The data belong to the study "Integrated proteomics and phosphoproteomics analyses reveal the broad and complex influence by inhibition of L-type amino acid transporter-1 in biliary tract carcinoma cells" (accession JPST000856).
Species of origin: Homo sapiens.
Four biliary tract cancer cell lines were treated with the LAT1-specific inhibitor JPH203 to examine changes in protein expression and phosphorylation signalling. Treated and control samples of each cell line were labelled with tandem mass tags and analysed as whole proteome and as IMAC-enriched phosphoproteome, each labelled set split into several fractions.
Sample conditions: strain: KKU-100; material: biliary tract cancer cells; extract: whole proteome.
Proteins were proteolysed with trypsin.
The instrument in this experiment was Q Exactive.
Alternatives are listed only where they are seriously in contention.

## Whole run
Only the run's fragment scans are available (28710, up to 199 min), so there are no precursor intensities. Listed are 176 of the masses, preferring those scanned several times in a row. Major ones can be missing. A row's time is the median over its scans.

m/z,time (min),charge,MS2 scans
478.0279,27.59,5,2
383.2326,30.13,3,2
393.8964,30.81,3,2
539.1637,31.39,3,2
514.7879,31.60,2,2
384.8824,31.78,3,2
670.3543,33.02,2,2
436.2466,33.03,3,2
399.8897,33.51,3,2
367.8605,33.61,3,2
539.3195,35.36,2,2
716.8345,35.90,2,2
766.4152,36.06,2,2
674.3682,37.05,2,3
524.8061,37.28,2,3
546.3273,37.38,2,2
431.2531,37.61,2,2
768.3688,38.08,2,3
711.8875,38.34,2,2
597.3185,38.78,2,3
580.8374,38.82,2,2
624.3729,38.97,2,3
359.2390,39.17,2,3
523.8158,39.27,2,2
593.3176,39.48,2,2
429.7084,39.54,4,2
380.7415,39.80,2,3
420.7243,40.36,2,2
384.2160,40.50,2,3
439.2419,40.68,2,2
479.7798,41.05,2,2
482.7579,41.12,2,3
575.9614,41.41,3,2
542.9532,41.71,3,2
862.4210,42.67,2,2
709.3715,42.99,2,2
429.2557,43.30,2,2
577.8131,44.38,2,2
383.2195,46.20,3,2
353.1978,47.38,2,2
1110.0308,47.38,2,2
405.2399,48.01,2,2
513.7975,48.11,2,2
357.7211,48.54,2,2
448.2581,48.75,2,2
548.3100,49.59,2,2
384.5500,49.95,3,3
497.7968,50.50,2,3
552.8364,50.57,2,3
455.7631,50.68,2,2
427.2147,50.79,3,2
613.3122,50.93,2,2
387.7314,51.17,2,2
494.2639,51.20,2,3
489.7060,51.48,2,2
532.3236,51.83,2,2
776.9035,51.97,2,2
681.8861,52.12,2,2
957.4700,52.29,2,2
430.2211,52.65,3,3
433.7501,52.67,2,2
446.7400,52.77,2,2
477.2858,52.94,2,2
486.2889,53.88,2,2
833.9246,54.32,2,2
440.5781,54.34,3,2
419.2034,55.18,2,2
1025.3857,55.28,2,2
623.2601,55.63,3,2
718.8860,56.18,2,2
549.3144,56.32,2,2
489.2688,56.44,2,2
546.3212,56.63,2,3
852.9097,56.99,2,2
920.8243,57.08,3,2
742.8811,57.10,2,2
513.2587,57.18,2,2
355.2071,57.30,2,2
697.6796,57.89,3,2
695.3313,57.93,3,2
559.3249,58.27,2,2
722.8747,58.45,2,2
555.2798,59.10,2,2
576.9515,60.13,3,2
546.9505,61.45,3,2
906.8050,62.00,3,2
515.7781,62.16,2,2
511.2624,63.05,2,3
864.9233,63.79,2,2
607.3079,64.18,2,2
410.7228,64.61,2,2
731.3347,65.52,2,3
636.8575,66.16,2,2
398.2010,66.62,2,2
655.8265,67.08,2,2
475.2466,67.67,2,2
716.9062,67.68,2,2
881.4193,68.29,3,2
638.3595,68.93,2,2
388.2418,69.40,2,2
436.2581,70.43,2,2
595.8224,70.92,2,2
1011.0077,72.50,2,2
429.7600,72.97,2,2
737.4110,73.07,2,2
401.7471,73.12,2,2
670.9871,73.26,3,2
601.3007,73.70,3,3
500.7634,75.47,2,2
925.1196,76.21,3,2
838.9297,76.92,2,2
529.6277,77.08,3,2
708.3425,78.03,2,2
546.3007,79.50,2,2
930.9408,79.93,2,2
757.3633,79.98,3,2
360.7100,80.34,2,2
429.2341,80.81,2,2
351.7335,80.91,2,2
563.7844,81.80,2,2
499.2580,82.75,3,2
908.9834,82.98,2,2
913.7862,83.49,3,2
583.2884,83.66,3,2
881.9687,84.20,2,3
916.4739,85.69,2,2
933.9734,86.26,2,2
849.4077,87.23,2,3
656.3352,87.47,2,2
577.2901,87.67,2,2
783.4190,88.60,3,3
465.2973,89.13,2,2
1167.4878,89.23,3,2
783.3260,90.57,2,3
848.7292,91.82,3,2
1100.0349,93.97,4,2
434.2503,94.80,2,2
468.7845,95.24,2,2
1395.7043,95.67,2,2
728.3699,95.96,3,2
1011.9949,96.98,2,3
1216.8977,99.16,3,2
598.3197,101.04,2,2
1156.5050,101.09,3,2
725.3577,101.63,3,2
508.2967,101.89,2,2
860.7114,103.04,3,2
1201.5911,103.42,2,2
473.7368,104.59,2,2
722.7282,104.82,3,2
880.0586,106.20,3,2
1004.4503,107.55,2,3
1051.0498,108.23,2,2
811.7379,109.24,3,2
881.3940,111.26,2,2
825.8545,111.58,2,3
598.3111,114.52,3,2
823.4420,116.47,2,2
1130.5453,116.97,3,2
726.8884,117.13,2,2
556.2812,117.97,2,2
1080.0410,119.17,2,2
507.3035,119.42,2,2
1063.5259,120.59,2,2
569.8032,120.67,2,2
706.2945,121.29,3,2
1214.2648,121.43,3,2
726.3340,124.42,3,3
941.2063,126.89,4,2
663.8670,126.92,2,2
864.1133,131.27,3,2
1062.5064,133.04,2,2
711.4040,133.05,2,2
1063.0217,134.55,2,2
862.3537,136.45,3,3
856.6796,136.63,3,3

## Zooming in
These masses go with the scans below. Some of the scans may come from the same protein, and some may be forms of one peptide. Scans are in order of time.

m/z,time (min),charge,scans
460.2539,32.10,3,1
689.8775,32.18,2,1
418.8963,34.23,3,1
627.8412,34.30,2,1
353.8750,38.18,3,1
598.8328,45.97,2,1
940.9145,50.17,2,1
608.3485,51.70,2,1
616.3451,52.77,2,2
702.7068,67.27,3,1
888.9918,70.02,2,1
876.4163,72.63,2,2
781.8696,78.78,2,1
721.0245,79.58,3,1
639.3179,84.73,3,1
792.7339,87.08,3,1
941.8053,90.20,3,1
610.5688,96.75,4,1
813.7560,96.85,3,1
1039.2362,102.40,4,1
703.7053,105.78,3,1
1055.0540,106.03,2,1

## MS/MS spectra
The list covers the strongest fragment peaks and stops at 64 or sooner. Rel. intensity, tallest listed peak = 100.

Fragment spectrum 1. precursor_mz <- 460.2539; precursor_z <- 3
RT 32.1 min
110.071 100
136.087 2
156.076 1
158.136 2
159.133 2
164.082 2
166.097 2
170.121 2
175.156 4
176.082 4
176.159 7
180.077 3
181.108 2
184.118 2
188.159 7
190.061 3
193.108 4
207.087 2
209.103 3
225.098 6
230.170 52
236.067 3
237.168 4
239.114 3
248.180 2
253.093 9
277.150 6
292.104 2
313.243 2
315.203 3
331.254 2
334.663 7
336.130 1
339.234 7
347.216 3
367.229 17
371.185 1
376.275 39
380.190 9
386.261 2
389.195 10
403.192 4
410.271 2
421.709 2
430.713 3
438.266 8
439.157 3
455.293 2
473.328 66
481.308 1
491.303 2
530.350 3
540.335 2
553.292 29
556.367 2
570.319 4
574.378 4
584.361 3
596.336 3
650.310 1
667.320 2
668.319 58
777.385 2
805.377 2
Labelled peaks:
| m/z | ion |
|---|---|
| 376.275 | y1 +K(tmt) |
| 473.328 | y2 +P |
| 237.168 | y2^2 |
| 574.378 | y3 +T |
| 367.229 | b1 +(tmt)-H |
| 184.118 | b1^2 |
| 438.266 | b2 +A |
| 553.292 | b3 +D |
| 277.150 | b3^2 |
| 668.319 | b4 +D |
| 334.663 | b4^2 |
| 805.377 | b5 +H |
| 403.192 | b5^2 |
| 556.367 | y3-H2O |
| 347.216 | y4-H2O^2 |
| 650.310 | b4-H2O |
| 339.234 | a1 |
| 410.271 | a2 |
| 777.385 | a5 |
| 225.098 | DH-CO internal |
| 239.114 | HT internal |
| 253.093 | DH internal |
| 439.157 | ADDH internal |
| 110.071 | H immonium |
| 230.170 | cleaved tag |
Interpretation: (tmt)-HADDHTPK(tmt)
Confidence: confident, 99%

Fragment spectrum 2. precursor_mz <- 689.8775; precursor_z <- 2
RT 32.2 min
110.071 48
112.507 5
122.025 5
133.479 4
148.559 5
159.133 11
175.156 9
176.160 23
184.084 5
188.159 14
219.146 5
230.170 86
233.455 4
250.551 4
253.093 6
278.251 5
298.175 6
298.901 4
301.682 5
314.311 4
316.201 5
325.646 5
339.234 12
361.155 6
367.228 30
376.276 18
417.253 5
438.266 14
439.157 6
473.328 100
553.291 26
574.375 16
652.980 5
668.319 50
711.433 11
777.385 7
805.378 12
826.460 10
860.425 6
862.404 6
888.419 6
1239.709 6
The same neutral mass as scan 1, in a different charge state and at about the same time. The peaks in common include that scan's b1, b2, b3, b4, b5, y1, y2 and y3.
Labelled peaks:
| m/z | ion |
|---|---|
| 376.276 | y1 +K(tmt) |
| 473.328 | y2 +P |
| 574.375 | y3 +T |
| 711.433 | y4 +H |
| 826.460 | y5 +D |
| 367.228 | b1 +(tmt)-H |
| 438.266 | b2 +A |
| 553.291 | b3 +D |
| 668.319 | b4 +D |
| 805.378 | b5 +H |
| 888.419 | b6-H2O |
| 339.234 | a1 |
| 777.385 | a5 |
| 253.093 | DH internal |
| 439.157 | ADDH internal |
| 110.071 | H immonium |
| 230.170 | cleaved tag |
Interpretation: (tmt)-HADDHTPK(tmt)
Confidence: confident, 99%

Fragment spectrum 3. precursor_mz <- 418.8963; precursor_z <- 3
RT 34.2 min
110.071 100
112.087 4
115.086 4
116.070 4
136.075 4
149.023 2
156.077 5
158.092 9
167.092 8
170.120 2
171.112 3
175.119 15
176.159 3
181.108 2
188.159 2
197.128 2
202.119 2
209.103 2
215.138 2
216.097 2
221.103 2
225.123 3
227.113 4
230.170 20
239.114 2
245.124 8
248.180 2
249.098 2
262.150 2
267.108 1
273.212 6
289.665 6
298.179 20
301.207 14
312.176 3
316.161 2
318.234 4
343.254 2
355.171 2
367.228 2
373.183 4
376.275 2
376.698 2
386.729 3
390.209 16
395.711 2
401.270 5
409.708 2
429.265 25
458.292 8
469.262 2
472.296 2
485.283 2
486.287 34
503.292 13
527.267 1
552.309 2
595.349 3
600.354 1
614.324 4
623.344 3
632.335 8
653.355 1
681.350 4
Labelled peaks:
| m/z | ion |
|---|---|
| 175.119 | y1 +R |
| 262.150 | y2 +S |
| 390.209 | y4 +GA |
| 503.292 | y5 +L |
| 632.335 | y6 +E |
| 301.207 | b1 +(tmt)-A |
| 429.265 | b2 +Q |
| 486.287 | b3 +G |
| 623.344 | b4 +H |
| 312.176 | b4^2 |
| 376.698 | b5^2 +E |
| 158.092 | y1-NH3 |
| 245.124 | y2-NH3 |
| 316.161 | y3-NH3 |
| 373.183 | y4-NH3 |
| 485.283 | y5-H2O |
| 614.324 | y6-H2O |
| 469.262 | b3-NH3 |
| 273.212 | a1 |
| 401.270 | a2 |
| 458.292 | a3 |
| 595.349 | a4 |
| 171.112 | LG internal |
| 216.097 | GAS internal |
| 239.114 | HE-CO internal |
| 249.098 | HE-H2O internal |
| 267.108 | HE internal |
| 110.071 | H immonium |
| 112.087 | R-NH3 immonium |
| 230.170 | cleaved tag |
Interpretation: (tmt)-AQGHELGASR
Confidence: confident, 99%

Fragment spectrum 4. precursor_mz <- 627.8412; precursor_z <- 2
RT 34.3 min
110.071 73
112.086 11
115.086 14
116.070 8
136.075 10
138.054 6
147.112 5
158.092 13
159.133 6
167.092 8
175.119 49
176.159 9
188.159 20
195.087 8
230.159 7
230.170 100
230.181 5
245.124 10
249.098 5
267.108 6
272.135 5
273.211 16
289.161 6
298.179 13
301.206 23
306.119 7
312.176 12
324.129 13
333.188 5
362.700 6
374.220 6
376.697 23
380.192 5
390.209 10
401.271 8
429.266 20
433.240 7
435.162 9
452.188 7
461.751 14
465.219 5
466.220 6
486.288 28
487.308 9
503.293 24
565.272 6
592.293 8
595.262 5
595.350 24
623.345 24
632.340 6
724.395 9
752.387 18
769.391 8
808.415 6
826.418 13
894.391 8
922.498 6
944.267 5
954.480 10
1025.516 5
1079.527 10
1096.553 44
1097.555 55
Same neutral mass as scan 3, in a different charge state and at about the same time. Shared peaks include scan 3's b2, b3, b4, b5^2, y1, y4, y5 and y6.
Labelled peaks:
| m/z | ion |
|---|---|
| 175.119 | y1 +R |
| 333.188 | y3 +AS |
| 390.209 | y4 +G |
| 503.293 | y5 +L |
| 632.340 | y6 +E |
| 769.391 | y7 +H |
| 826.418 | y8 +G |
| 954.480 | y9 +Q |
| 301.206 | b1 +(tmt)-A |
| 429.266 | b2 +Q |
| 486.288 | b3 +G |
| 623.345 | b4 +H |
| 752.387 | b5 +E |
| 376.697 | b5^2 |
| 433.240 | b6^2 +L |
| 922.498 | b7 +G |
| 461.751 | b7^2 |
| 158.092 | y1-NH3 |
| 245.124 | y2-NH3 |
| 273.211 | a1 |
| 401.271 | a2 |
| 595.350 | a4 |
| 724.395 | a5 |
| 167.092 | GH-CO internal |
| 195.087 | GH internal |
| 249.098 | HE-H2O internal |
| 267.108 | HE internal |
| 306.119 | GHE-H2O internal |
| 324.129 | GHE internal |
| 380.192 | HEL internal |
| 452.188 | QGHE internal |
| 110.071 | H immonium |
| 112.086 | R-NH3 immonium |
| 230.170 | cleaved tag |
Interpretation: (tmt)-AQGHELGASR
Confidence: confident, 99%

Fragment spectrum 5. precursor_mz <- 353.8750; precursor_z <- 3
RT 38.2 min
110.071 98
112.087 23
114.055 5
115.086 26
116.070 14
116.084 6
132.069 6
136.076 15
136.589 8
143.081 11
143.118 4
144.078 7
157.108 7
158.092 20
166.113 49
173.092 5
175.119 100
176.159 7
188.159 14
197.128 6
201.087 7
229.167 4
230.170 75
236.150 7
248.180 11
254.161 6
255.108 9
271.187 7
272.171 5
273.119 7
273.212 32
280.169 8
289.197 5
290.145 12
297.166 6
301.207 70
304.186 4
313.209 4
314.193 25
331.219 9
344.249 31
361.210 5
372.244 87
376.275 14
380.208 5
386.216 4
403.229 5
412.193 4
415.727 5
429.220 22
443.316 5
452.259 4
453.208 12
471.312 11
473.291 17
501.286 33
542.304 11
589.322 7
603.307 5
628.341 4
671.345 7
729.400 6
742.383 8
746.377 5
Labelled peaks:
| m/z | ion |
|---|---|
| 175.119 | y1 +R |
| 331.219 | y2 +R |
| 166.113 | y2^2 |
| 280.169 | y4^2 +LD |
| 380.208 | y6^2 +AE |
| 301.207 | b1 +(tmt)-A |
| 372.244 | b2 +A |
| 501.286 | b3 +E |
| 729.400 | b5 +LD |
| 157.108 | y1-H2O |
| 158.092 | y1-NH3 |
| 313.209 | y2-H2O |
| 314.193 | y2-NH3 |
| 429.220 | y3-NH3 |
| 542.304 | y4-NH3 |
| 671.345 | y5-NH3 |
| 742.383 | y6-NH3 |
| 273.212 | a1 |
| 344.249 | a2 |
| 473.291 | a3 |
| 173.092 | AE-CO internal |
| 201.087 | AE internal |
| 112.087 | R-NH3 immonium |
| 230.170 | cleaved tag |
Interpretation: (tmt)-AAELDRR
Confidence: fairly confident, 95%

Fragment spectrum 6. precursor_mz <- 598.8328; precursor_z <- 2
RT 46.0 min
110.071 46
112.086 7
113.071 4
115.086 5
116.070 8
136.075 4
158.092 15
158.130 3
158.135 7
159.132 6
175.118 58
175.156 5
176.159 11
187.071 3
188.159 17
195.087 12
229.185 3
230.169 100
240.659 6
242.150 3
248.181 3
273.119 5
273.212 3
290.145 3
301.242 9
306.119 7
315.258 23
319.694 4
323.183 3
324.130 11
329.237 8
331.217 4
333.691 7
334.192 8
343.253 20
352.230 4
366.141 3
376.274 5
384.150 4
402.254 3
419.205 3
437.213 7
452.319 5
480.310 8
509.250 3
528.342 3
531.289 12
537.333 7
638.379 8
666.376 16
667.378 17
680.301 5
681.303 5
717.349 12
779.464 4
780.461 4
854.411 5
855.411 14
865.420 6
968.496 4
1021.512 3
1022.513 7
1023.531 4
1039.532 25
Labelled peaks:
| m/z | ion |
|---|---|
| 175.118 | y1 +R |
| 290.145 | y2 +D |
| 531.289 | y4 +LQ |
| 717.349 | y6 +GE |
| 854.411 | y7 +H |
| 343.253 | b1 +(tmt)-L |
| 480.310 | b2 +H |
| 537.333 | b3 +G |
| 666.376 | b4 +E |
| 333.691 | b4^2 |
| 779.464 | b5 +L |
| 158.092 | y1-NH3 |
| 273.119 | y2-NH3 |
| 315.258 | a1 |
| 452.319 | a2 |
| 638.379 | a4 |
| 306.119 | HGE-H2O internal |
| 324.130 | HGE internal |
| 437.213 | HGEL internal |
| 110.071 | H immonium |
| 112.086 | R-NH3 immonium |
| 230.169 | cleaved tag |
Interpretation: (tmt)-LHGELQDR
Confidence: confident, 99%

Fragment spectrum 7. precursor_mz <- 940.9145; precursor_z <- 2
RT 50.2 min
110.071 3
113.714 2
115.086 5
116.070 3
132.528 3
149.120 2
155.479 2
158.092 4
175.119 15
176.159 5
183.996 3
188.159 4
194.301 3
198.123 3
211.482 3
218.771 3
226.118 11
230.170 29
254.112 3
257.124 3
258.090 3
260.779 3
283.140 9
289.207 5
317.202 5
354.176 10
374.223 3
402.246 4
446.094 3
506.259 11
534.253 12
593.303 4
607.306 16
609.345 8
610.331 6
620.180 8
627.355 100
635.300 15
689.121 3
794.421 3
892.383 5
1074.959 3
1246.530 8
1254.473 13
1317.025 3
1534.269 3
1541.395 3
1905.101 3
Labelled peaks:
| m/z | ion |
|---|---|
| 175.119 | y1 +R |
| 402.246 | y4 +GAV |
| 627.355 | y6 +PQ |
| 1246.530 | y11 |
| 317.202 | b1 +(tmt)-S |
| 374.223 | b2 +G |
| 534.253 | b3 +C(cam) |
| 635.300 | b4 +T |
| 892.383 | b6 +PC(cam) |
| 1254.473 | b9 +SC(cam)D |
| 158.092 | y1-NH3 |
| 610.331 | y6-NH3 |
| 289.207 | a1 |
| 506.259 | a3 |
| 607.306 | a4 |
| 198.123 | PQ-CO internal |
| 226.118 | PQ internal |
| 257.124 | QGA internal |
| 258.090 | PC(cam) internal |
| 283.140 | PQG internal |
| 354.176 | PQGA internal |
| 620.180 | PC(cam)SC(cam)D internal |
| 230.170 | cleaved tag |
Interpretation: (tmt)-SGC(cam)TPC(cam)SC(cam)DPQGAVR
Confidence: confident, 99%

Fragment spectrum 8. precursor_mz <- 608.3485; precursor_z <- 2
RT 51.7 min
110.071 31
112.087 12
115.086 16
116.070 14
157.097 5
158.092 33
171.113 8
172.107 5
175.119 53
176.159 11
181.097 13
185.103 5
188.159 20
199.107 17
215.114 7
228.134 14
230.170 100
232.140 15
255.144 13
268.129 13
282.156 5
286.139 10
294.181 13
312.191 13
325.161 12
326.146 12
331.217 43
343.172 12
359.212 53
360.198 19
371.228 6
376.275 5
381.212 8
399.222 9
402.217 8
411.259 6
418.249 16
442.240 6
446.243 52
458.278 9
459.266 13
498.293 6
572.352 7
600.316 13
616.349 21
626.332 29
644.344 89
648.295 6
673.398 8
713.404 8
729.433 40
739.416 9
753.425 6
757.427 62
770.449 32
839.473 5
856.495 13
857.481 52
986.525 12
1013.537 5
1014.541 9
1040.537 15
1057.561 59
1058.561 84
Labelled peaks:
| m/z | ion |
|---|---|
| 175.119 | y1 +R |
| 232.140 | y2 +G |
| 360.198 | y3 +Q |
| 459.266 | y4 +V |
| 572.352 | y5 +I |
| 673.398 | y6 +T |
| 770.449 | y7 +P |
| 857.481 | y8 +S |
| 359.212 | b1 +(tmt)-E |
| 446.243 | b2 +S |
| 644.344 | b4 +PT |
| 757.427 | b5 +I |
| 856.495 | b6 +V |
| 158.092 | y1-NH3 |
| 215.114 | y2-NH3 |
| 343.172 | y3-NH3 |
| 442.240 | y4-NH3 |
| 753.425 | y7-NH3 |
| 839.473 | y8-H2O |
| 626.332 | b4-H2O |
| 739.416 | b5-H2O |
| 331.217 | a1 |
| 418.249 | a2 |
| 616.349 | a4 |
| 729.433 | a5 |
| 171.113 | PT-CO internal |
| 181.097 | PT-H2O internal |
| 199.107 | PT internal |
| 228.134 | VQ internal |
| 268.129 | SPT-H2O internal |
| 286.139 | SPT internal |
| 294.181 | PTI-H2O internal |
| 312.191 | PTI internal |
| 399.222 | SPTI internal |
| 411.259 | PTIV internal |
| 112.087 | R-NH3 immonium |
| 230.170 | cleaved tag |
Interpretation: (tmt)-ESPTIVQGR
Confidence: confident, 99%

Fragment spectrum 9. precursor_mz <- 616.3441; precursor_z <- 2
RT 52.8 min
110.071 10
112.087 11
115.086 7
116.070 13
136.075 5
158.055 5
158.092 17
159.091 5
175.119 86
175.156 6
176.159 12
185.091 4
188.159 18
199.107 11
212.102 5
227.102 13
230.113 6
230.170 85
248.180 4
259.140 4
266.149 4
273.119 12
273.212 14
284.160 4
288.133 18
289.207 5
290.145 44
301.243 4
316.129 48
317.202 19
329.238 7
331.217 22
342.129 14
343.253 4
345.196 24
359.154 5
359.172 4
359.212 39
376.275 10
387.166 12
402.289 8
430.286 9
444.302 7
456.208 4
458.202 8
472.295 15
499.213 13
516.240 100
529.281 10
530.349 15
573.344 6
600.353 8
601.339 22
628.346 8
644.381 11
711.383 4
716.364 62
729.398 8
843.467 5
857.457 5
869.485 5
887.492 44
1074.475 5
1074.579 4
Labelled peaks:
| m/z | ion |
|---|---|
| 175.119 | y1 +R |
| 887.492 | y8 |
| 345.196 | b1 +(tmt)-D |
| 529.281 | b3 +PS |
| 628.346 | b4 +V |
| 729.398 | b5 +T |
| 857.457 | b6 +Q |
| 158.092 | y1-NH3 |
| 259.140 | y2-NH3 |
| 869.485 | y8-H2O |
| 711.383 | b5-H2O |
| 317.202 | a1 |
| 600.353 | a4 |
| 266.149 | PSV-H2O internal |
| 284.160 | PSV internal |
| 112.087 | R-NH3 immonium |
| 230.170 | cleaved tag |
Interpretation: (tmt)-DPSVTQVTR
Confidence: confident, 99%

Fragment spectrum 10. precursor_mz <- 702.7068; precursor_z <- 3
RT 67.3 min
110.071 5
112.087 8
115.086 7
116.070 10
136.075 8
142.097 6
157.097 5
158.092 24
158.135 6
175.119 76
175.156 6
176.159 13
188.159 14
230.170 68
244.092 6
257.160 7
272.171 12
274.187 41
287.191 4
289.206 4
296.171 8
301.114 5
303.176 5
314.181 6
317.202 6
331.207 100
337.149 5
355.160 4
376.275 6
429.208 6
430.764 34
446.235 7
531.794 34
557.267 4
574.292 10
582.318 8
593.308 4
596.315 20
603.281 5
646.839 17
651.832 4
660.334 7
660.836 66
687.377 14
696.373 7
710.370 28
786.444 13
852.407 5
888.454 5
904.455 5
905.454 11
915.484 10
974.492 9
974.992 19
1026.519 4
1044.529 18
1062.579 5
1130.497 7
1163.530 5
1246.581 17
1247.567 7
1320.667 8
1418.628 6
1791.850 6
Labelled peaks:
| m/z | ion |
|---|---|
| 175.119 | y1 +R |
| 274.187 | y2 +V |
| 331.207 | y3 +G |
| 446.235 | y4 +D |
| 574.292 | y5 +Q |
| 687.377 | y6 +I |
| 786.444 | y7 +V |
| 915.484 | y8 +E |
| 1044.529 | y9 +E |
| 1246.581 | y11 +SD |
| 1418.628 | y13 +GD |
| 430.764 | b4^2 |
| 1062.579 | b6 +SD |
| 531.794 | b6^2 |
| 596.315 | b7^2 +E |
| 1320.667 | b8 +E |
| 660.836 | b8^2 |
| 710.370 | b9^2 +V |
| 888.454 | b12^2 +IQD |
| 158.092 | y1-NH3 |
| 257.160 | y2-NH3 |
| 314.181 | y3-NH3 |
| 429.208 | y4-NH3 |
| 557.267 | y5-NH3 |
| 1026.519 | y9-H2O |
| 651.832 | b8-H2O^2 |
| 157.097 | GV internal |
| 244.092 | QD internal |
| 301.114 | QDG internal |
| 112.087 | R-NH3 immonium |
| 230.170 | cleaved tag |
Interpretation: (tmt)-TK(tmt)GDSDEEVIQDGVR
Confidence: confident, 99%

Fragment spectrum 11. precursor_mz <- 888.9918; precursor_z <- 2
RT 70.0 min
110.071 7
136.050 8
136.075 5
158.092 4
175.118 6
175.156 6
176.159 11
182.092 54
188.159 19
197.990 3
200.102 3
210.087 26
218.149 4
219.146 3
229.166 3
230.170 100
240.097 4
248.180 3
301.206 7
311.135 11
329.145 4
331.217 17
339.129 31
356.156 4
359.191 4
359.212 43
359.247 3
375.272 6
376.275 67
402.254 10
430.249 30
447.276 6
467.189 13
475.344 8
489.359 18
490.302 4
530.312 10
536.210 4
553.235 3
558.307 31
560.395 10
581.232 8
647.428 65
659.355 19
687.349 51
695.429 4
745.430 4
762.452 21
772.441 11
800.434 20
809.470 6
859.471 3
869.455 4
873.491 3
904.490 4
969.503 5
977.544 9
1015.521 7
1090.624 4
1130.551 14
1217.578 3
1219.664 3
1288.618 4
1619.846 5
Labelled peaks:
| m/z | ion |
|---|---|
| 376.275 | y1 +K(tmt) |
| 489.359 | y2 +I |
| 560.395 | y3 +A |
| 647.428 | y4 +S |
| 762.452 | y5 +N(deam) |
| 977.544 | y7 +SQ |
| 1090.624 | y8 +L |
| 1219.664 | y9 +E |
| 359.212 | b1 +(tmt)-E |
| 430.249 | b2 +A |
| 558.307 | b3 +Q |
| 687.349 | b4 +E |
| 800.434 | b5 +L |
| 1015.521 | b7 +SQ |
| 1130.551 | b8 +N(deam) |
| 1217.578 | b9 +S |
| 1288.618 | b10 +A |
| 359.247 | y1-NH3 |
| 745.430 | y5-NH3 |
| 873.491 | y6-NH3 |
| 869.455 | b6-H2O |
| 331.217 | a1 |
| 402.254 | a2 |
| 530.312 | a3 |
| 659.355 | a4 |
| 772.441 | a5 |
| 200.102 | AQ internal |
| 311.135 | AQE-H2O internal |
| 329.145 | AQE internal |
| 230.170 | cleaved tag |
Interpretation: (tmt)-EAQELSQN(deam)SAIK(tmt)
Confidence: confident, 99%

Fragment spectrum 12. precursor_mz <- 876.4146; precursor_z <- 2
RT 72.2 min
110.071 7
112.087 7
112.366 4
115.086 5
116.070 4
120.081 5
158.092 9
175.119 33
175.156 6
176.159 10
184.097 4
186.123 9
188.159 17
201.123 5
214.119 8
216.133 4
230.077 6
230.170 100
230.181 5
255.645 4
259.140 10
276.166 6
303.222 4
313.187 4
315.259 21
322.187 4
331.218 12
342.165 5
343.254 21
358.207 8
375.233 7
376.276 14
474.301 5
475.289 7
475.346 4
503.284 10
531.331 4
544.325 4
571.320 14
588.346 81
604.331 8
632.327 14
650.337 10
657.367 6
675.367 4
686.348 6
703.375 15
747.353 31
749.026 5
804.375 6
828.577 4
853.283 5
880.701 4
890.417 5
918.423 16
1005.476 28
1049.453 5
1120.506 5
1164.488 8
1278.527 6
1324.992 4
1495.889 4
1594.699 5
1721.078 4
Labelled peaks:
| m/z | ion |
|---|---|
| 175.119 | y1 +R |
| 276.166 | y2 +T |
| 375.233 | y3 +V |
| 474.301 | y4 +V |
| 588.346 | y5 +N |
| 703.375 | y6 +N(deam) |
| 1005.476 | y9 +GNM |
| 1120.506 | y10 +N(deam) |
| 343.254 | b1 +(tmt)-L |
| 503.284 | b2 +C(cam) |
| 632.327 | b3 +E |
| 747.353 | b4 +N(deam) |
| 804.375 | b5 +G |
| 918.423 | b6 +N |
| 1049.453 | b7 +M |
| 1164.488 | b8 +N(deam) |
| 1278.527 | b9 +N |
| 158.092 | y1-NH3 |
| 259.140 | y2-NH3 |
| 358.207 | y3-NH3 |
| 571.320 | y5-NH3 |
| 686.348 | y6-NH3 |
| 315.259 | a1 |
| 475.289 | a2 |
| 604.331 | a3 |
| 890.417 | a6 |
| 186.123 | NV-CO internal |
| 201.123 | VT internal |
| 214.119 | NV internal |
| 230.077 | N(deam)N internal |
| 313.187 | NVV internal |
| 112.087 | R-NH3 immonium |
| 230.170 | cleaved tag |
Interpretation: (tmt)-LC(cam)EN(deam)GNMN(deam)NVVTR
Confidence: confident, 99%

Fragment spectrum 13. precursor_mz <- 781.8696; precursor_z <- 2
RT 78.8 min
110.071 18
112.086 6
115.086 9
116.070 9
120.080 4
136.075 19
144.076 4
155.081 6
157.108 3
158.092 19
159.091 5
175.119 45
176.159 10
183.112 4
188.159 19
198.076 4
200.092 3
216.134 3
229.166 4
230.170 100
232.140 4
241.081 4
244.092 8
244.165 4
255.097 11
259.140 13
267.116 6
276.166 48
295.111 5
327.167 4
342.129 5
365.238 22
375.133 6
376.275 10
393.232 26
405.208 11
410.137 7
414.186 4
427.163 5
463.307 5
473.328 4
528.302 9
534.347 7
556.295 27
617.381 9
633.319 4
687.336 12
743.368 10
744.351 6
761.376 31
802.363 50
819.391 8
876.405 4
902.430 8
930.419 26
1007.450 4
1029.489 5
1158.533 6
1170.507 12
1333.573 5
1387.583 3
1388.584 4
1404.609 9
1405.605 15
Labelled peaks:
| m/z | ion |
|---|---|
| 175.119 | y1 +R |
| 276.166 | y2 +T |
| 405.208 | y3 +E |
| 633.319 | y5 +VE |
| 761.376 | y6 +Q |
| 876.405 | y7 +N(deam) |
| 1007.450 | y8 +M |
| 1170.507 | y9 +Y |
| 393.232 | b1 +(tmt)-Y |
| 556.295 | b2 +Y |
| 687.336 | b3 +M |
| 802.363 | b4 +N(deam) |
| 930.419 | b5 +Q |
| 1029.489 | b6 +V |
| 1158.533 | b7 +E |
| 157.108 | y1-H2O |
| 158.092 | y1-NH3 |
| 259.140 | y2-NH3 |
| 743.368 | y6-H2O |
| 744.351 | y6-NH3 |
| 365.238 | a1 |
| 528.302 | a2 |
| 902.430 | a5 |
| 244.092 | N(deam)Q internal |
| 267.116 | YM-CO internal |
| 295.111 | YM internal |
| 375.133 | MN(deam)Q internal |
| 410.137 | YMN(deam) internal |
| 112.086 | R-NH3 immonium |
| 136.075 | Y immonium |
| 230.170 | cleaved tag |
Interpretation: (tmt)-YYMN(deam)QVEETR
Confidence: confident, 99%

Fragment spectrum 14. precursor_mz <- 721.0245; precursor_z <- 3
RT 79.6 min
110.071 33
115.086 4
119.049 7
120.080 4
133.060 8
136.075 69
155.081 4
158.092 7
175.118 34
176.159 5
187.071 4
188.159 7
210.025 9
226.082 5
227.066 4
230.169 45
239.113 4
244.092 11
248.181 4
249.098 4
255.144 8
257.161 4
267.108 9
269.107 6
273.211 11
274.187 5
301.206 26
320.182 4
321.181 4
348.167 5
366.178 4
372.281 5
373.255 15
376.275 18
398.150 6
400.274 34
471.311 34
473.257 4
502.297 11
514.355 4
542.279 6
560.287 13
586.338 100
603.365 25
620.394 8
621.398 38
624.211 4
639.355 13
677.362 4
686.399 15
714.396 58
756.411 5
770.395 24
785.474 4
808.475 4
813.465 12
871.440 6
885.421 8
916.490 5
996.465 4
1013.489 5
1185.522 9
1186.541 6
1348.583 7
Labelled peaks:
| m/z | ion |
|---|---|
| 175.118 | y1 +R |
| 274.187 | y2 +V |
| 373.255 | y3 +V |
| 502.297 | y4 +E |
| 639.355 | y5 +H |
| 320.182 | y5^2 |
| 770.395 | y6 +M |
| 885.421 | y7 +D |
| 1185.522 | y10 +GDQ |
| 1348.583 | y11 +Y |
| 301.206 | b1 +(tmt)-A |
| 400.274 | b2 +V |
| 471.311 | b3 +A |
| 586.338 | b4 +D |
| 714.396 | b5 +Q |
| 813.465 | b6 +V |
| 158.092 | y1-NH3 |
| 257.161 | y2-NH3 |
| 273.211 | a1 |
| 372.281 | a2 |
| 686.399 | a5 |
| 785.474 | a6 |
| 187.071 | AD internal |
| 239.113 | HE-CO internal |
| 244.092 | DQ internal |
| 249.098 | HE-H2O internal |
| 267.108 | HE internal |
| 269.107 | MH internal |
| 348.167 | HEV-H2O internal |
| 366.178 | HEV internal |
| 398.150 | MHE internal |
| 110.071 | H immonium |
| 136.075 | Y immonium |
| 230.169 | cleaved tag |
Interpretation: (tmt)-AVADQVYGDQDMHEVVR
Confidence: confident, 99%

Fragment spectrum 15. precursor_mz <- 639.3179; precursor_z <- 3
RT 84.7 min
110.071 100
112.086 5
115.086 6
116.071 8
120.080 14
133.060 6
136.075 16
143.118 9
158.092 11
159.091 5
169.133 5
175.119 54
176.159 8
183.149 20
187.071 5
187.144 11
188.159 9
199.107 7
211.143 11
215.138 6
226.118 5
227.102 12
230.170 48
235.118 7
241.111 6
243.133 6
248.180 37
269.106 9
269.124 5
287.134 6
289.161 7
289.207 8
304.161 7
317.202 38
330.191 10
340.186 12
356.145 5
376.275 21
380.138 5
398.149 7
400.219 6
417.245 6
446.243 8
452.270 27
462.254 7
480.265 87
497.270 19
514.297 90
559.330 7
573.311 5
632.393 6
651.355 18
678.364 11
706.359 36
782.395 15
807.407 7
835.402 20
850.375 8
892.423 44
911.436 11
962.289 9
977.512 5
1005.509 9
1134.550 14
Labelled peaks:
| m/z | ion |
|---|---|
| 175.119 | y1 +R |
| 304.161 | y2 +E |
| 417.245 | y3 +L |
| 514.297 | y4 +P |
| 651.355 | y5 +H |
| 782.395 | y6 +M |
| 911.436 | y7 +E |
| 317.202 | b1 +(tmt)-S |
| 480.265 | b2 +Y |
| 706.359 | b4 +PE |
| 835.402 | b5 +E |
| 892.423 | b6 +G |
| 1005.509 | b7 +L |
| 1134.550 | b8 +E |
| 158.092 | y1-NH3 |
| 287.134 | y2-NH3 |
| 400.219 | y3-NH3 |
| 497.270 | y4-NH3 |
| 462.254 | b2-H2O |
| 289.207 | a1 |
| 452.270 | a2 |
| 678.364 | a4 |
| 807.407 | a5 |
| 977.512 | a7 |
| 183.149 | PL-CO internal |
| 187.071 | EG internal |
| 199.107 | PE-CO internal |
| 211.143 | PL internal |
| 215.138 | LE-CO internal |
| 227.102 | PE internal |
| 235.118 | HP internal |
| 241.111 | MH-CO internal |
| 243.133 | LE internal |
| 269.106 | MH internal |
| 340.186 | PLE internal |
| 356.145 | PEE internal |
| 380.138 | EMH-H2O internal |
| 398.149 | EMH internal |
| 110.071 | H immonium |
| 112.086 | R-NH3 immonium |
| 136.075 | Y immonium |
| 230.170 | cleaved tag |
Interpretation: (tmt)-SYPEEGLEMHPLER
Confidence: confident, 99%

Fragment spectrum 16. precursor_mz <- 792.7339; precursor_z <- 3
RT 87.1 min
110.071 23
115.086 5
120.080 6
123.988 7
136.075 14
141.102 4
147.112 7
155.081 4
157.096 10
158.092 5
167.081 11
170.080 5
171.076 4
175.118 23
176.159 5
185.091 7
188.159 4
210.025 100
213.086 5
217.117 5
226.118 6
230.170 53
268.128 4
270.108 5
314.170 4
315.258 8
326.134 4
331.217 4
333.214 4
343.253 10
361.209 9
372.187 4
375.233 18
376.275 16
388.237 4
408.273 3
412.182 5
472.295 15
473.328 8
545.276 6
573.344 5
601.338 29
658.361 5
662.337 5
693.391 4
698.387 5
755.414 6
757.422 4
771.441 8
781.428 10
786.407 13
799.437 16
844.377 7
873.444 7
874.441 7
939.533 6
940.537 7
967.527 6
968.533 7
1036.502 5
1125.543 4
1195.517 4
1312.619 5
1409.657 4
Labelled peaks:
| m/z | ion |
|---|---|
| 175.118 | y1 +R |
| 375.233 | y3 +SL |
| 786.407 | y7 |
| 873.444 | y8 +S |
| 1036.502 | y9 +Y |
| 343.253 | b1 +(tmt)-L |
| 472.295 | b2 +E |
| 601.338 | b3 +E |
| 698.387 | b4 +P |
| 799.437 | b5 +T |
| 967.527 | b7 +PA |
| 158.092 | y1-NH3 |
| 781.428 | b5-H2O |
| 315.258 | a1 |
| 573.344 | a3 |
| 771.441 | a5 |
| 939.533 | a7 |
| 412.182 | PQAD internal |
| 136.075 | Y immonium |
| 230.170 | cleaved tag |
| 874.441 | y8 M+1 |
| 940.537 | a7 M+1 |
| 968.533 | b7 M+1 |
Interpretation: (tmt)-LEEPTPAPSTSYSPQADSLR at M+1
Confidence: fairly confident, 85%

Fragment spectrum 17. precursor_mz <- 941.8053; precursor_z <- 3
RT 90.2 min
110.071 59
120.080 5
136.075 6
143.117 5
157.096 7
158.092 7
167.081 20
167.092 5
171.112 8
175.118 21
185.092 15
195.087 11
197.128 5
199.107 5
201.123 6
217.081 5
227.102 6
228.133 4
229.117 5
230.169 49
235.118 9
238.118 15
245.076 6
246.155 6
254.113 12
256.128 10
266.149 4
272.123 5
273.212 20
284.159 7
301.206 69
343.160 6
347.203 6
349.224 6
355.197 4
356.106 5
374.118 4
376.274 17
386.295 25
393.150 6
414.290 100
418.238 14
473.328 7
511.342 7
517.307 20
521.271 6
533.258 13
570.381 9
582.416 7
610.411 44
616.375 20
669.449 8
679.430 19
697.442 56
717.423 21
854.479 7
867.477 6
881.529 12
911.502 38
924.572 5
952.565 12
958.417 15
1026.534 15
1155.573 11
Labelled peaks:
| m/z | ion |
|---|---|
| 175.118 | y1 +R |
| 246.155 | y2 +A |
| 347.203 | y3 +T |
| 418.238 | y4 +A |
| 517.307 | y5 +V |
| 616.375 | y6 +V |
| 717.423 | y7 +T |
| 854.479 | y8 +H |
| 911.502 | y9 +G |
| 1026.534 | y10 +D |
| 1155.573 | y11 +E |
| 301.206 | b1 +(tmt)-A |
| 414.290 | b2 +I |
| 511.342 | b3 +P |
| 610.411 | b4 +V |
| 697.442 | b5 +S |
| 881.529 | b7 +PS |
| 952.565 | b8 +A |
| 158.092 | y1-NH3 |
| 679.430 | b5-H2O |
| 273.212 | a1 |
| 386.295 | a2 |
| 582.416 | a4 |
| 669.449 | a5 |
| 924.572 | a8 |
| 143.117 | AV-CO internal |
| 157.096 | SP-CO internal |
| 167.081 | SP-H2O internal |
| 167.092 | GH-CO internal |
| 171.112 | AV internal |
| 185.092 | SP internal |
| 195.087 | GH internal |
| 197.128 | PV internal |
| 201.123 | TV internal |
| 217.081 | ED-CO internal |
| 229.117 | VE internal |
| 238.118 | PSA-H2O internal |
| 245.076 | ED internal |
| 254.113 | SPS-H2O internal |
| 256.128 | PSA internal |
| 266.149 | PVS-H2O internal |
| 272.123 | SPS internal |
| 284.159 | PVS internal |
| 343.160 | SPSA internal |
| 355.197 | PSAV internal |
| 356.106 | EED-H2O internal |
| 374.118 | EED internal |
| 110.071 | H immonium |
| 230.169 | cleaved tag |
Interpretation: (tmt)-AIPVSPSAVEEDEDEDGHTVVATAR
Confidence: fairly confident, 90%

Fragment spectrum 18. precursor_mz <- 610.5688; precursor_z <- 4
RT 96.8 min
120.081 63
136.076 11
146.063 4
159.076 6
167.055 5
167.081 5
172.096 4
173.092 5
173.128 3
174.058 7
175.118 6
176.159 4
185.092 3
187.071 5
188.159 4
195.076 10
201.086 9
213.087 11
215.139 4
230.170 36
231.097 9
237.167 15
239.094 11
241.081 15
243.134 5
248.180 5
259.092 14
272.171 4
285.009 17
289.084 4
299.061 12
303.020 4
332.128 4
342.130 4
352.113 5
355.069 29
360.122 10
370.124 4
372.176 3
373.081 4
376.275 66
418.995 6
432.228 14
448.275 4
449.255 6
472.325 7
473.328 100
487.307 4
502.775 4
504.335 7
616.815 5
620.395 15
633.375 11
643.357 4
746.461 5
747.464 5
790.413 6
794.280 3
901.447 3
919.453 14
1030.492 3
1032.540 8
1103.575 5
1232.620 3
Labelled peaks:
| m/z | ion |
|---|---|
| 376.275 | y1 +K(tmt) |
| 473.328 | y2 +P |
| 237.167 | y2^2 |
| 620.395 | y3 +F |
| 790.413 | b5 |
| 919.453 | b6 +E |
| 1032.540 | b7 +I |
| 1103.575 | b8 +A |
| 1232.620 | b9 +E |
| 616.815 | b9^2 |
| 643.357 | b4-H2O |
| 901.447 | b6-H2O |
| 173.092 | AE-CO internal |
| 201.086 | AE internal |
| 213.087 | TE-H2O internal |
| 215.139 | EI-CO internal |
| 231.097 | TE internal |
| 241.081 | EE-H2O internal |
| 243.134 | EI internal |
| 259.092 | EE internal |
| 372.176 | EEI internal |
| 120.081 | F immonium |
| 230.170 | cleaved tag |
Interpretation: SDK(tmt)TEEIAEEEETVFPK(tmt)
Confidence: confident, 99%

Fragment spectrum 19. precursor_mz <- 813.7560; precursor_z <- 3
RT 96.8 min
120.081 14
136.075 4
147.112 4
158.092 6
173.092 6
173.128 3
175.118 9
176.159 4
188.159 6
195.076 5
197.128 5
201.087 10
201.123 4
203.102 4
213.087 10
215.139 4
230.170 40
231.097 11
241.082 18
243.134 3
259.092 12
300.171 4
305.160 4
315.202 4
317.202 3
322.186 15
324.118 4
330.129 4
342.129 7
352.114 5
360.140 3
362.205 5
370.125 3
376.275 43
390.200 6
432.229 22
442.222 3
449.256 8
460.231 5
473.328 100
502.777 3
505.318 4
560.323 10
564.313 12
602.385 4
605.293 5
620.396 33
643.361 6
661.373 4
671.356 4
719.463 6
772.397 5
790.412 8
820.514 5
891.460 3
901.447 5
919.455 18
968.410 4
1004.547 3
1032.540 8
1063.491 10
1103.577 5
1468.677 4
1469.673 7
Same neutral mass as scan 18, at another charge and at about the same time. The peaks in common include scan 18's b5, b6, b7, b8, y1, y2 and y3.
Labelled peaks:
| m/z | ion |
|---|---|
| 376.275 | y1 +K(tmt) |
| 473.328 | y2 +P |
| 620.396 | y3 +F |
| 719.463 | y4 +V |
| 820.514 | y5 +T |
| 560.323 | b3 +SDK(tmt) |
| 661.373 | b4 +T |
| 790.412 | b5 +E |
| 919.455 | b6 +E |
| 460.231 | b6^2 |
| 1032.540 | b7 +I |
| 1103.577 | b8 +A |
| 602.385 | y3-H2O |
| 643.361 | b4-H2O |
| 322.186 | b4-H2O^2 |
| 772.397 | b5-H2O |
| 901.447 | b6-H2O |
| 891.460 | a6 |
| 1004.547 | a7 |
| 173.092 | AE-CO internal |
| 173.128 | TV-CO internal |
| 201.087 | AE internal |
| 201.123 | TV internal |
| 203.102 | TE-CO internal |
| 213.087 | TE-H2O internal |
| 215.139 | EI-CO internal |
| 231.097 | TE internal |
| 241.082 | EE-H2O internal |
| 243.134 | EI internal |
| 259.092 | EE internal |
| 330.129 | AEE internal |
| 342.129 | TEE-H2O internal |
| 360.140 | TEE internal |
| 120.081 | F immonium |
| 230.170 | cleaved tag |
Interpretation: SDK(tmt)TEEIAEEEETVFPK(tmt)
Confidence: confident, 99%

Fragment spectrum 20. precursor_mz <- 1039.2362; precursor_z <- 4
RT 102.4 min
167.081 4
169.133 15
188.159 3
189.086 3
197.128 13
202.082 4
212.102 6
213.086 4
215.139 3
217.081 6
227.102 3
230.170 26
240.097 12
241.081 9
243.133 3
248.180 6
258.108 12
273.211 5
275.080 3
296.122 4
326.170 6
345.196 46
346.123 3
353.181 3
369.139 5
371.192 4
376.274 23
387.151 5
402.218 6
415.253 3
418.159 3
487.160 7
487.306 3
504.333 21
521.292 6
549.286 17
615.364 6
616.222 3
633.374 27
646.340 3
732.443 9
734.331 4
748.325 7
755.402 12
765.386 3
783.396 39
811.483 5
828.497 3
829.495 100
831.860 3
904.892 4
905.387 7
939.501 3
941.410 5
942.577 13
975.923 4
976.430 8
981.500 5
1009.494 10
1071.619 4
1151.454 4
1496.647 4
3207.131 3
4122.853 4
Labelled peaks:
| m/z | ion |
|---|---|
| 376.274 | y1 +K(tmt) |
| 504.333 | y2 +Q |
| 633.374 | y3 +E |
| 732.443 | y4 +V |
| 829.495 | y5 +P |
| 415.253 | y5^2 |
| 942.577 | y6 +I |
| 1071.619 | y7 +E |
| 345.196 | b1 +(tmt)-N(deam) |
| 402.218 | b2 +G |
| 549.286 | b3 +F |
| 646.340 | b4 +P |
| 783.396 | b5 +H |
| 1009.494 | b7 +PE |
| 748.325 | b11^2 |
| 904.892 | b14^2 +PSE |
| 975.923 | b16^2 +AA |
| 487.306 | y2-NH3 |
| 615.364 | y3-H2O |
| 811.483 | y5-H2O |
| 765.386 | b5-H2O |
| 831.860 | b13-NH3^2 |
| 521.292 | a3 |
| 755.402 | a5 |
| 981.500 | a7 |
| 169.133 | PV-CO internal |
| 189.086 | SE-CO internal |
| 197.128 | PV internal |
| 202.082 | SN internal |
| 212.102 | NP internal |
| 213.086 | PD internal |
| 215.139 | EI-CO internal |
| 217.081 | SE internal |
| 227.102 | PE internal |
| 240.097 | EQ-H2O internal |
| 243.133 | EI internal |
| 258.108 | EQ internal |
| 275.080 | C(cam)N internal |
| 326.170 | PVE internal |
| 346.123 | SEE internal |
| 353.181 | IEQ-H2O internal |
| 369.139 | EQE-H2O internal |
| 371.192 | IEQ internal |
| 387.151 | EQE internal |
| 418.159 | ESNS internal |
| 487.160 | PDC(cam)N internal |
| 230.170 | cleaved tag |
| 905.387 | b14^2 M+1 |
| 976.430 | b16^2 M+1 |
Interpretation: (tmt)-N(deam)GFPHPEPDC(cam)NPSEAASEESNSEIEQEIPVEQK(tmt)
Confidence: confident, 99%

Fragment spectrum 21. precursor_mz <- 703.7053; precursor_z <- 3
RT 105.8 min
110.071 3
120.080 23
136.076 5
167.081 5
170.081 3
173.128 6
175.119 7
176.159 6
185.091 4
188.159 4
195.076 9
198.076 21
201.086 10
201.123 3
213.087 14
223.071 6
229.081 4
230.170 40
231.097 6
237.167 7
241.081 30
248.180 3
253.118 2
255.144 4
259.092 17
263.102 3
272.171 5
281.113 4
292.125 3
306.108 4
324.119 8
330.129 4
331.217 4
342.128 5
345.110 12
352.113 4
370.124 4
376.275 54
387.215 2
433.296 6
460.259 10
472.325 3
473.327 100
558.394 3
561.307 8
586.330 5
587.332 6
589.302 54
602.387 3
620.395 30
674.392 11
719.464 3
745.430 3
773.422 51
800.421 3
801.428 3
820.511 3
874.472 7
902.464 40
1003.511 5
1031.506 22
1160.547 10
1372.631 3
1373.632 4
Relative to scan 18, this peptide measures about 330.15 Da lighter. The peaks in common include scan 18's y1, y2, y2^2 and y3. Shifted by that mass: scan 18's b5 to 460.259 (b2 here), b6 to 589.302 (b3 here), b8 to 773.422 (b5 here), b9 to 902.464 (b6 here).
Labelled peaks:
| m/z | ion |
|---|---|
| 376.275 | y1 +K(tmt) |
| 473.327 | y2 +P |
| 237.167 | y2^2 |
| 620.395 | y3 +F |
| 719.464 | y4 +V |
| 820.511 | y5 +T |
| 331.217 | b1 +(tmt)-T |
| 460.259 | b2 +E |
| 589.302 | b3 +E |
| 773.422 | b5 +IA |
| 902.464 | b6 +E |
| 1031.506 | b7 +E |
| 1160.547 | b8 +E |
| 602.387 | y3-H2O |
| 1372.631 | b10-H2O |
| 561.307 | a3 |
| 745.430 | a5 |
| 874.472 | a6 |
| 1003.511 | a7 |
| 173.128 | TV-CO internal |
| 201.086 | AE internal |
| 201.123 | TV internal |
| 213.087 | ET-H2O internal |
| 231.097 | ET internal |
| 241.081 | EE-H2O internal |
| 259.092 | EE internal |
| 330.129 | AEE internal |
| 120.080 | F immonium |
| 230.170 | cleaved tag |
| 1373.632 | b10-H2O M+1 |
Interpretation: (tmt)-TEEIAEEEETVFPK(tmt)
Confidence: confident, 99%

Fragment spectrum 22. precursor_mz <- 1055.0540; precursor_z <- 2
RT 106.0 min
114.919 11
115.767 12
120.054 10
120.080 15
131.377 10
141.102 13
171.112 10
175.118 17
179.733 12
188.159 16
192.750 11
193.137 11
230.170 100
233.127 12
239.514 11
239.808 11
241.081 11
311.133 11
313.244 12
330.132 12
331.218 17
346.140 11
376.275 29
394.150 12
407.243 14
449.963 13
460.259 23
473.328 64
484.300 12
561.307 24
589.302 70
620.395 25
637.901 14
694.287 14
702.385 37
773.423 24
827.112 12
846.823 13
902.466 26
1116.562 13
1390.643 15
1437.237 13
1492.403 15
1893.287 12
The same neutral mass as scan 21, in a different charge state and at about the same time. Shared peaks include scan 21's b1, b2, b3, b5, b6, y1, y2 and y3.
Labelled peaks:
| m/z | ion |
|---|---|
| 376.275 | y1 +K(tmt) |
| 473.328 | y2 +P |
| 620.395 | y3 +F |
| 331.218 | b1 +(tmt)-T |
| 460.259 | b2 +E |
| 589.302 | b3 +E |
| 702.385 | b4 +I |
| 773.423 | b5 +A |
| 902.466 | b6 +E |
| 1390.643 | b10 |
| 561.307 | a3 |
| 120.080 | F immonium |
| 230.170 | cleaved tag |
Interpretation: (tmt)-TEEIAEEEETVFPK(tmt)
Confidence: confident, 99%

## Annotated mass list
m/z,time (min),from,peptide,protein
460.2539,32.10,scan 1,(tmt)-HADDHTPK(tmt),TJP1
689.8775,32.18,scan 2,(tmt)-HADDHTPK(tmt),TJP1
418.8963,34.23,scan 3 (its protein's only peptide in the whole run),(tmt)-AQGHELGASR,CHDH (rests on one peptide)
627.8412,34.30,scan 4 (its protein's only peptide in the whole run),(tmt)-AQGHELGASR,CHDH (rests on one peptide)
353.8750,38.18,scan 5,(tmt)-AAELDRR,SCAMP1
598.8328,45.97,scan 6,(tmt)-LHGELQDR,DDX21
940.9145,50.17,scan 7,(tmt)-SGC(cam)TPC(cam)SC(cam)DPQGAVR,AGRN
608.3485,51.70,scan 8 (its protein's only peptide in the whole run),(tmt)-ESPTIVQGR,HARS2 (rests on one peptide)
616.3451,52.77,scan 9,(tmt)-DPSVTQVTR,SCAMP1
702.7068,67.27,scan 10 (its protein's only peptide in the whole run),(tmt)-TK(tmt)GDSDEEVIQDGVR,ISCA1 (rests on one peptide)
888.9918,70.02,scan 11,(tmt)-EAQELSQN(deam)SAIK(tmt),DDX21
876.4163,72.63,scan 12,(tmt)-LC(cam)EN(deam)GNMN(deam)NVVTR,USP15
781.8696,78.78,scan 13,(tmt)-YYMN(deam)QVEETR,THOP1
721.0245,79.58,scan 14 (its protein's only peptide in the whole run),(tmt)-AVADQVYGDQDMHEVVR,OTUD5 (rests on one peptide)
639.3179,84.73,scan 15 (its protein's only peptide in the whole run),(tmt)-SYPEEGLEMHPLER,IRS1 (rests on one peptide)
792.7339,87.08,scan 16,(tmt)-LEEPTPAPSTSYSPQADSLR at M+1,TJP1
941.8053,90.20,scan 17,(tmt)-AIPVSPSAVEEDEDEDGHTVVATAR,TJP1
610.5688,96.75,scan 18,SDK(tmt)TEEIAEEEETVFPK(tmt),DDX21
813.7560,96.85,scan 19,SDK(tmt)TEEIAEEEETVFPK(tmt),DDX21
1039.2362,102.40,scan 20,(tmt)-N(deam)GFPHPEPDC(cam)NPSEAASEESNSEIEQEIPVEQK(tmt),DDX21
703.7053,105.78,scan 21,(tmt)-TEEIAEEEETVFPK(tmt),DDX21
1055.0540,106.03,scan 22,(tmt)-TEEIAEEEETVFPK(tmt),DDX21

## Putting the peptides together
- Scans 1, 2, 16 and 17: 3 peptides of Tight junction protein 1 (TJP1, Q07157). These scans cover residues 358-365, 956-975 and 1613-1637 of its 1748 residues.
- Scans 5 and 9: 2 peptides of Secretory carrier-associated membrane protein 1 (SCAMP1, O15126). These scans cover residues 20-28 and 98-104 of its 338 residues.
- Scans 6, 11, 18, 19, 20, 21 and 22: 5 peptides of Nucleolar RNA helicase 2 (DDX21, Q9NR30). These scans cover residues 38-54, 152-184, 248-255 and 450-461 of its 783 residues.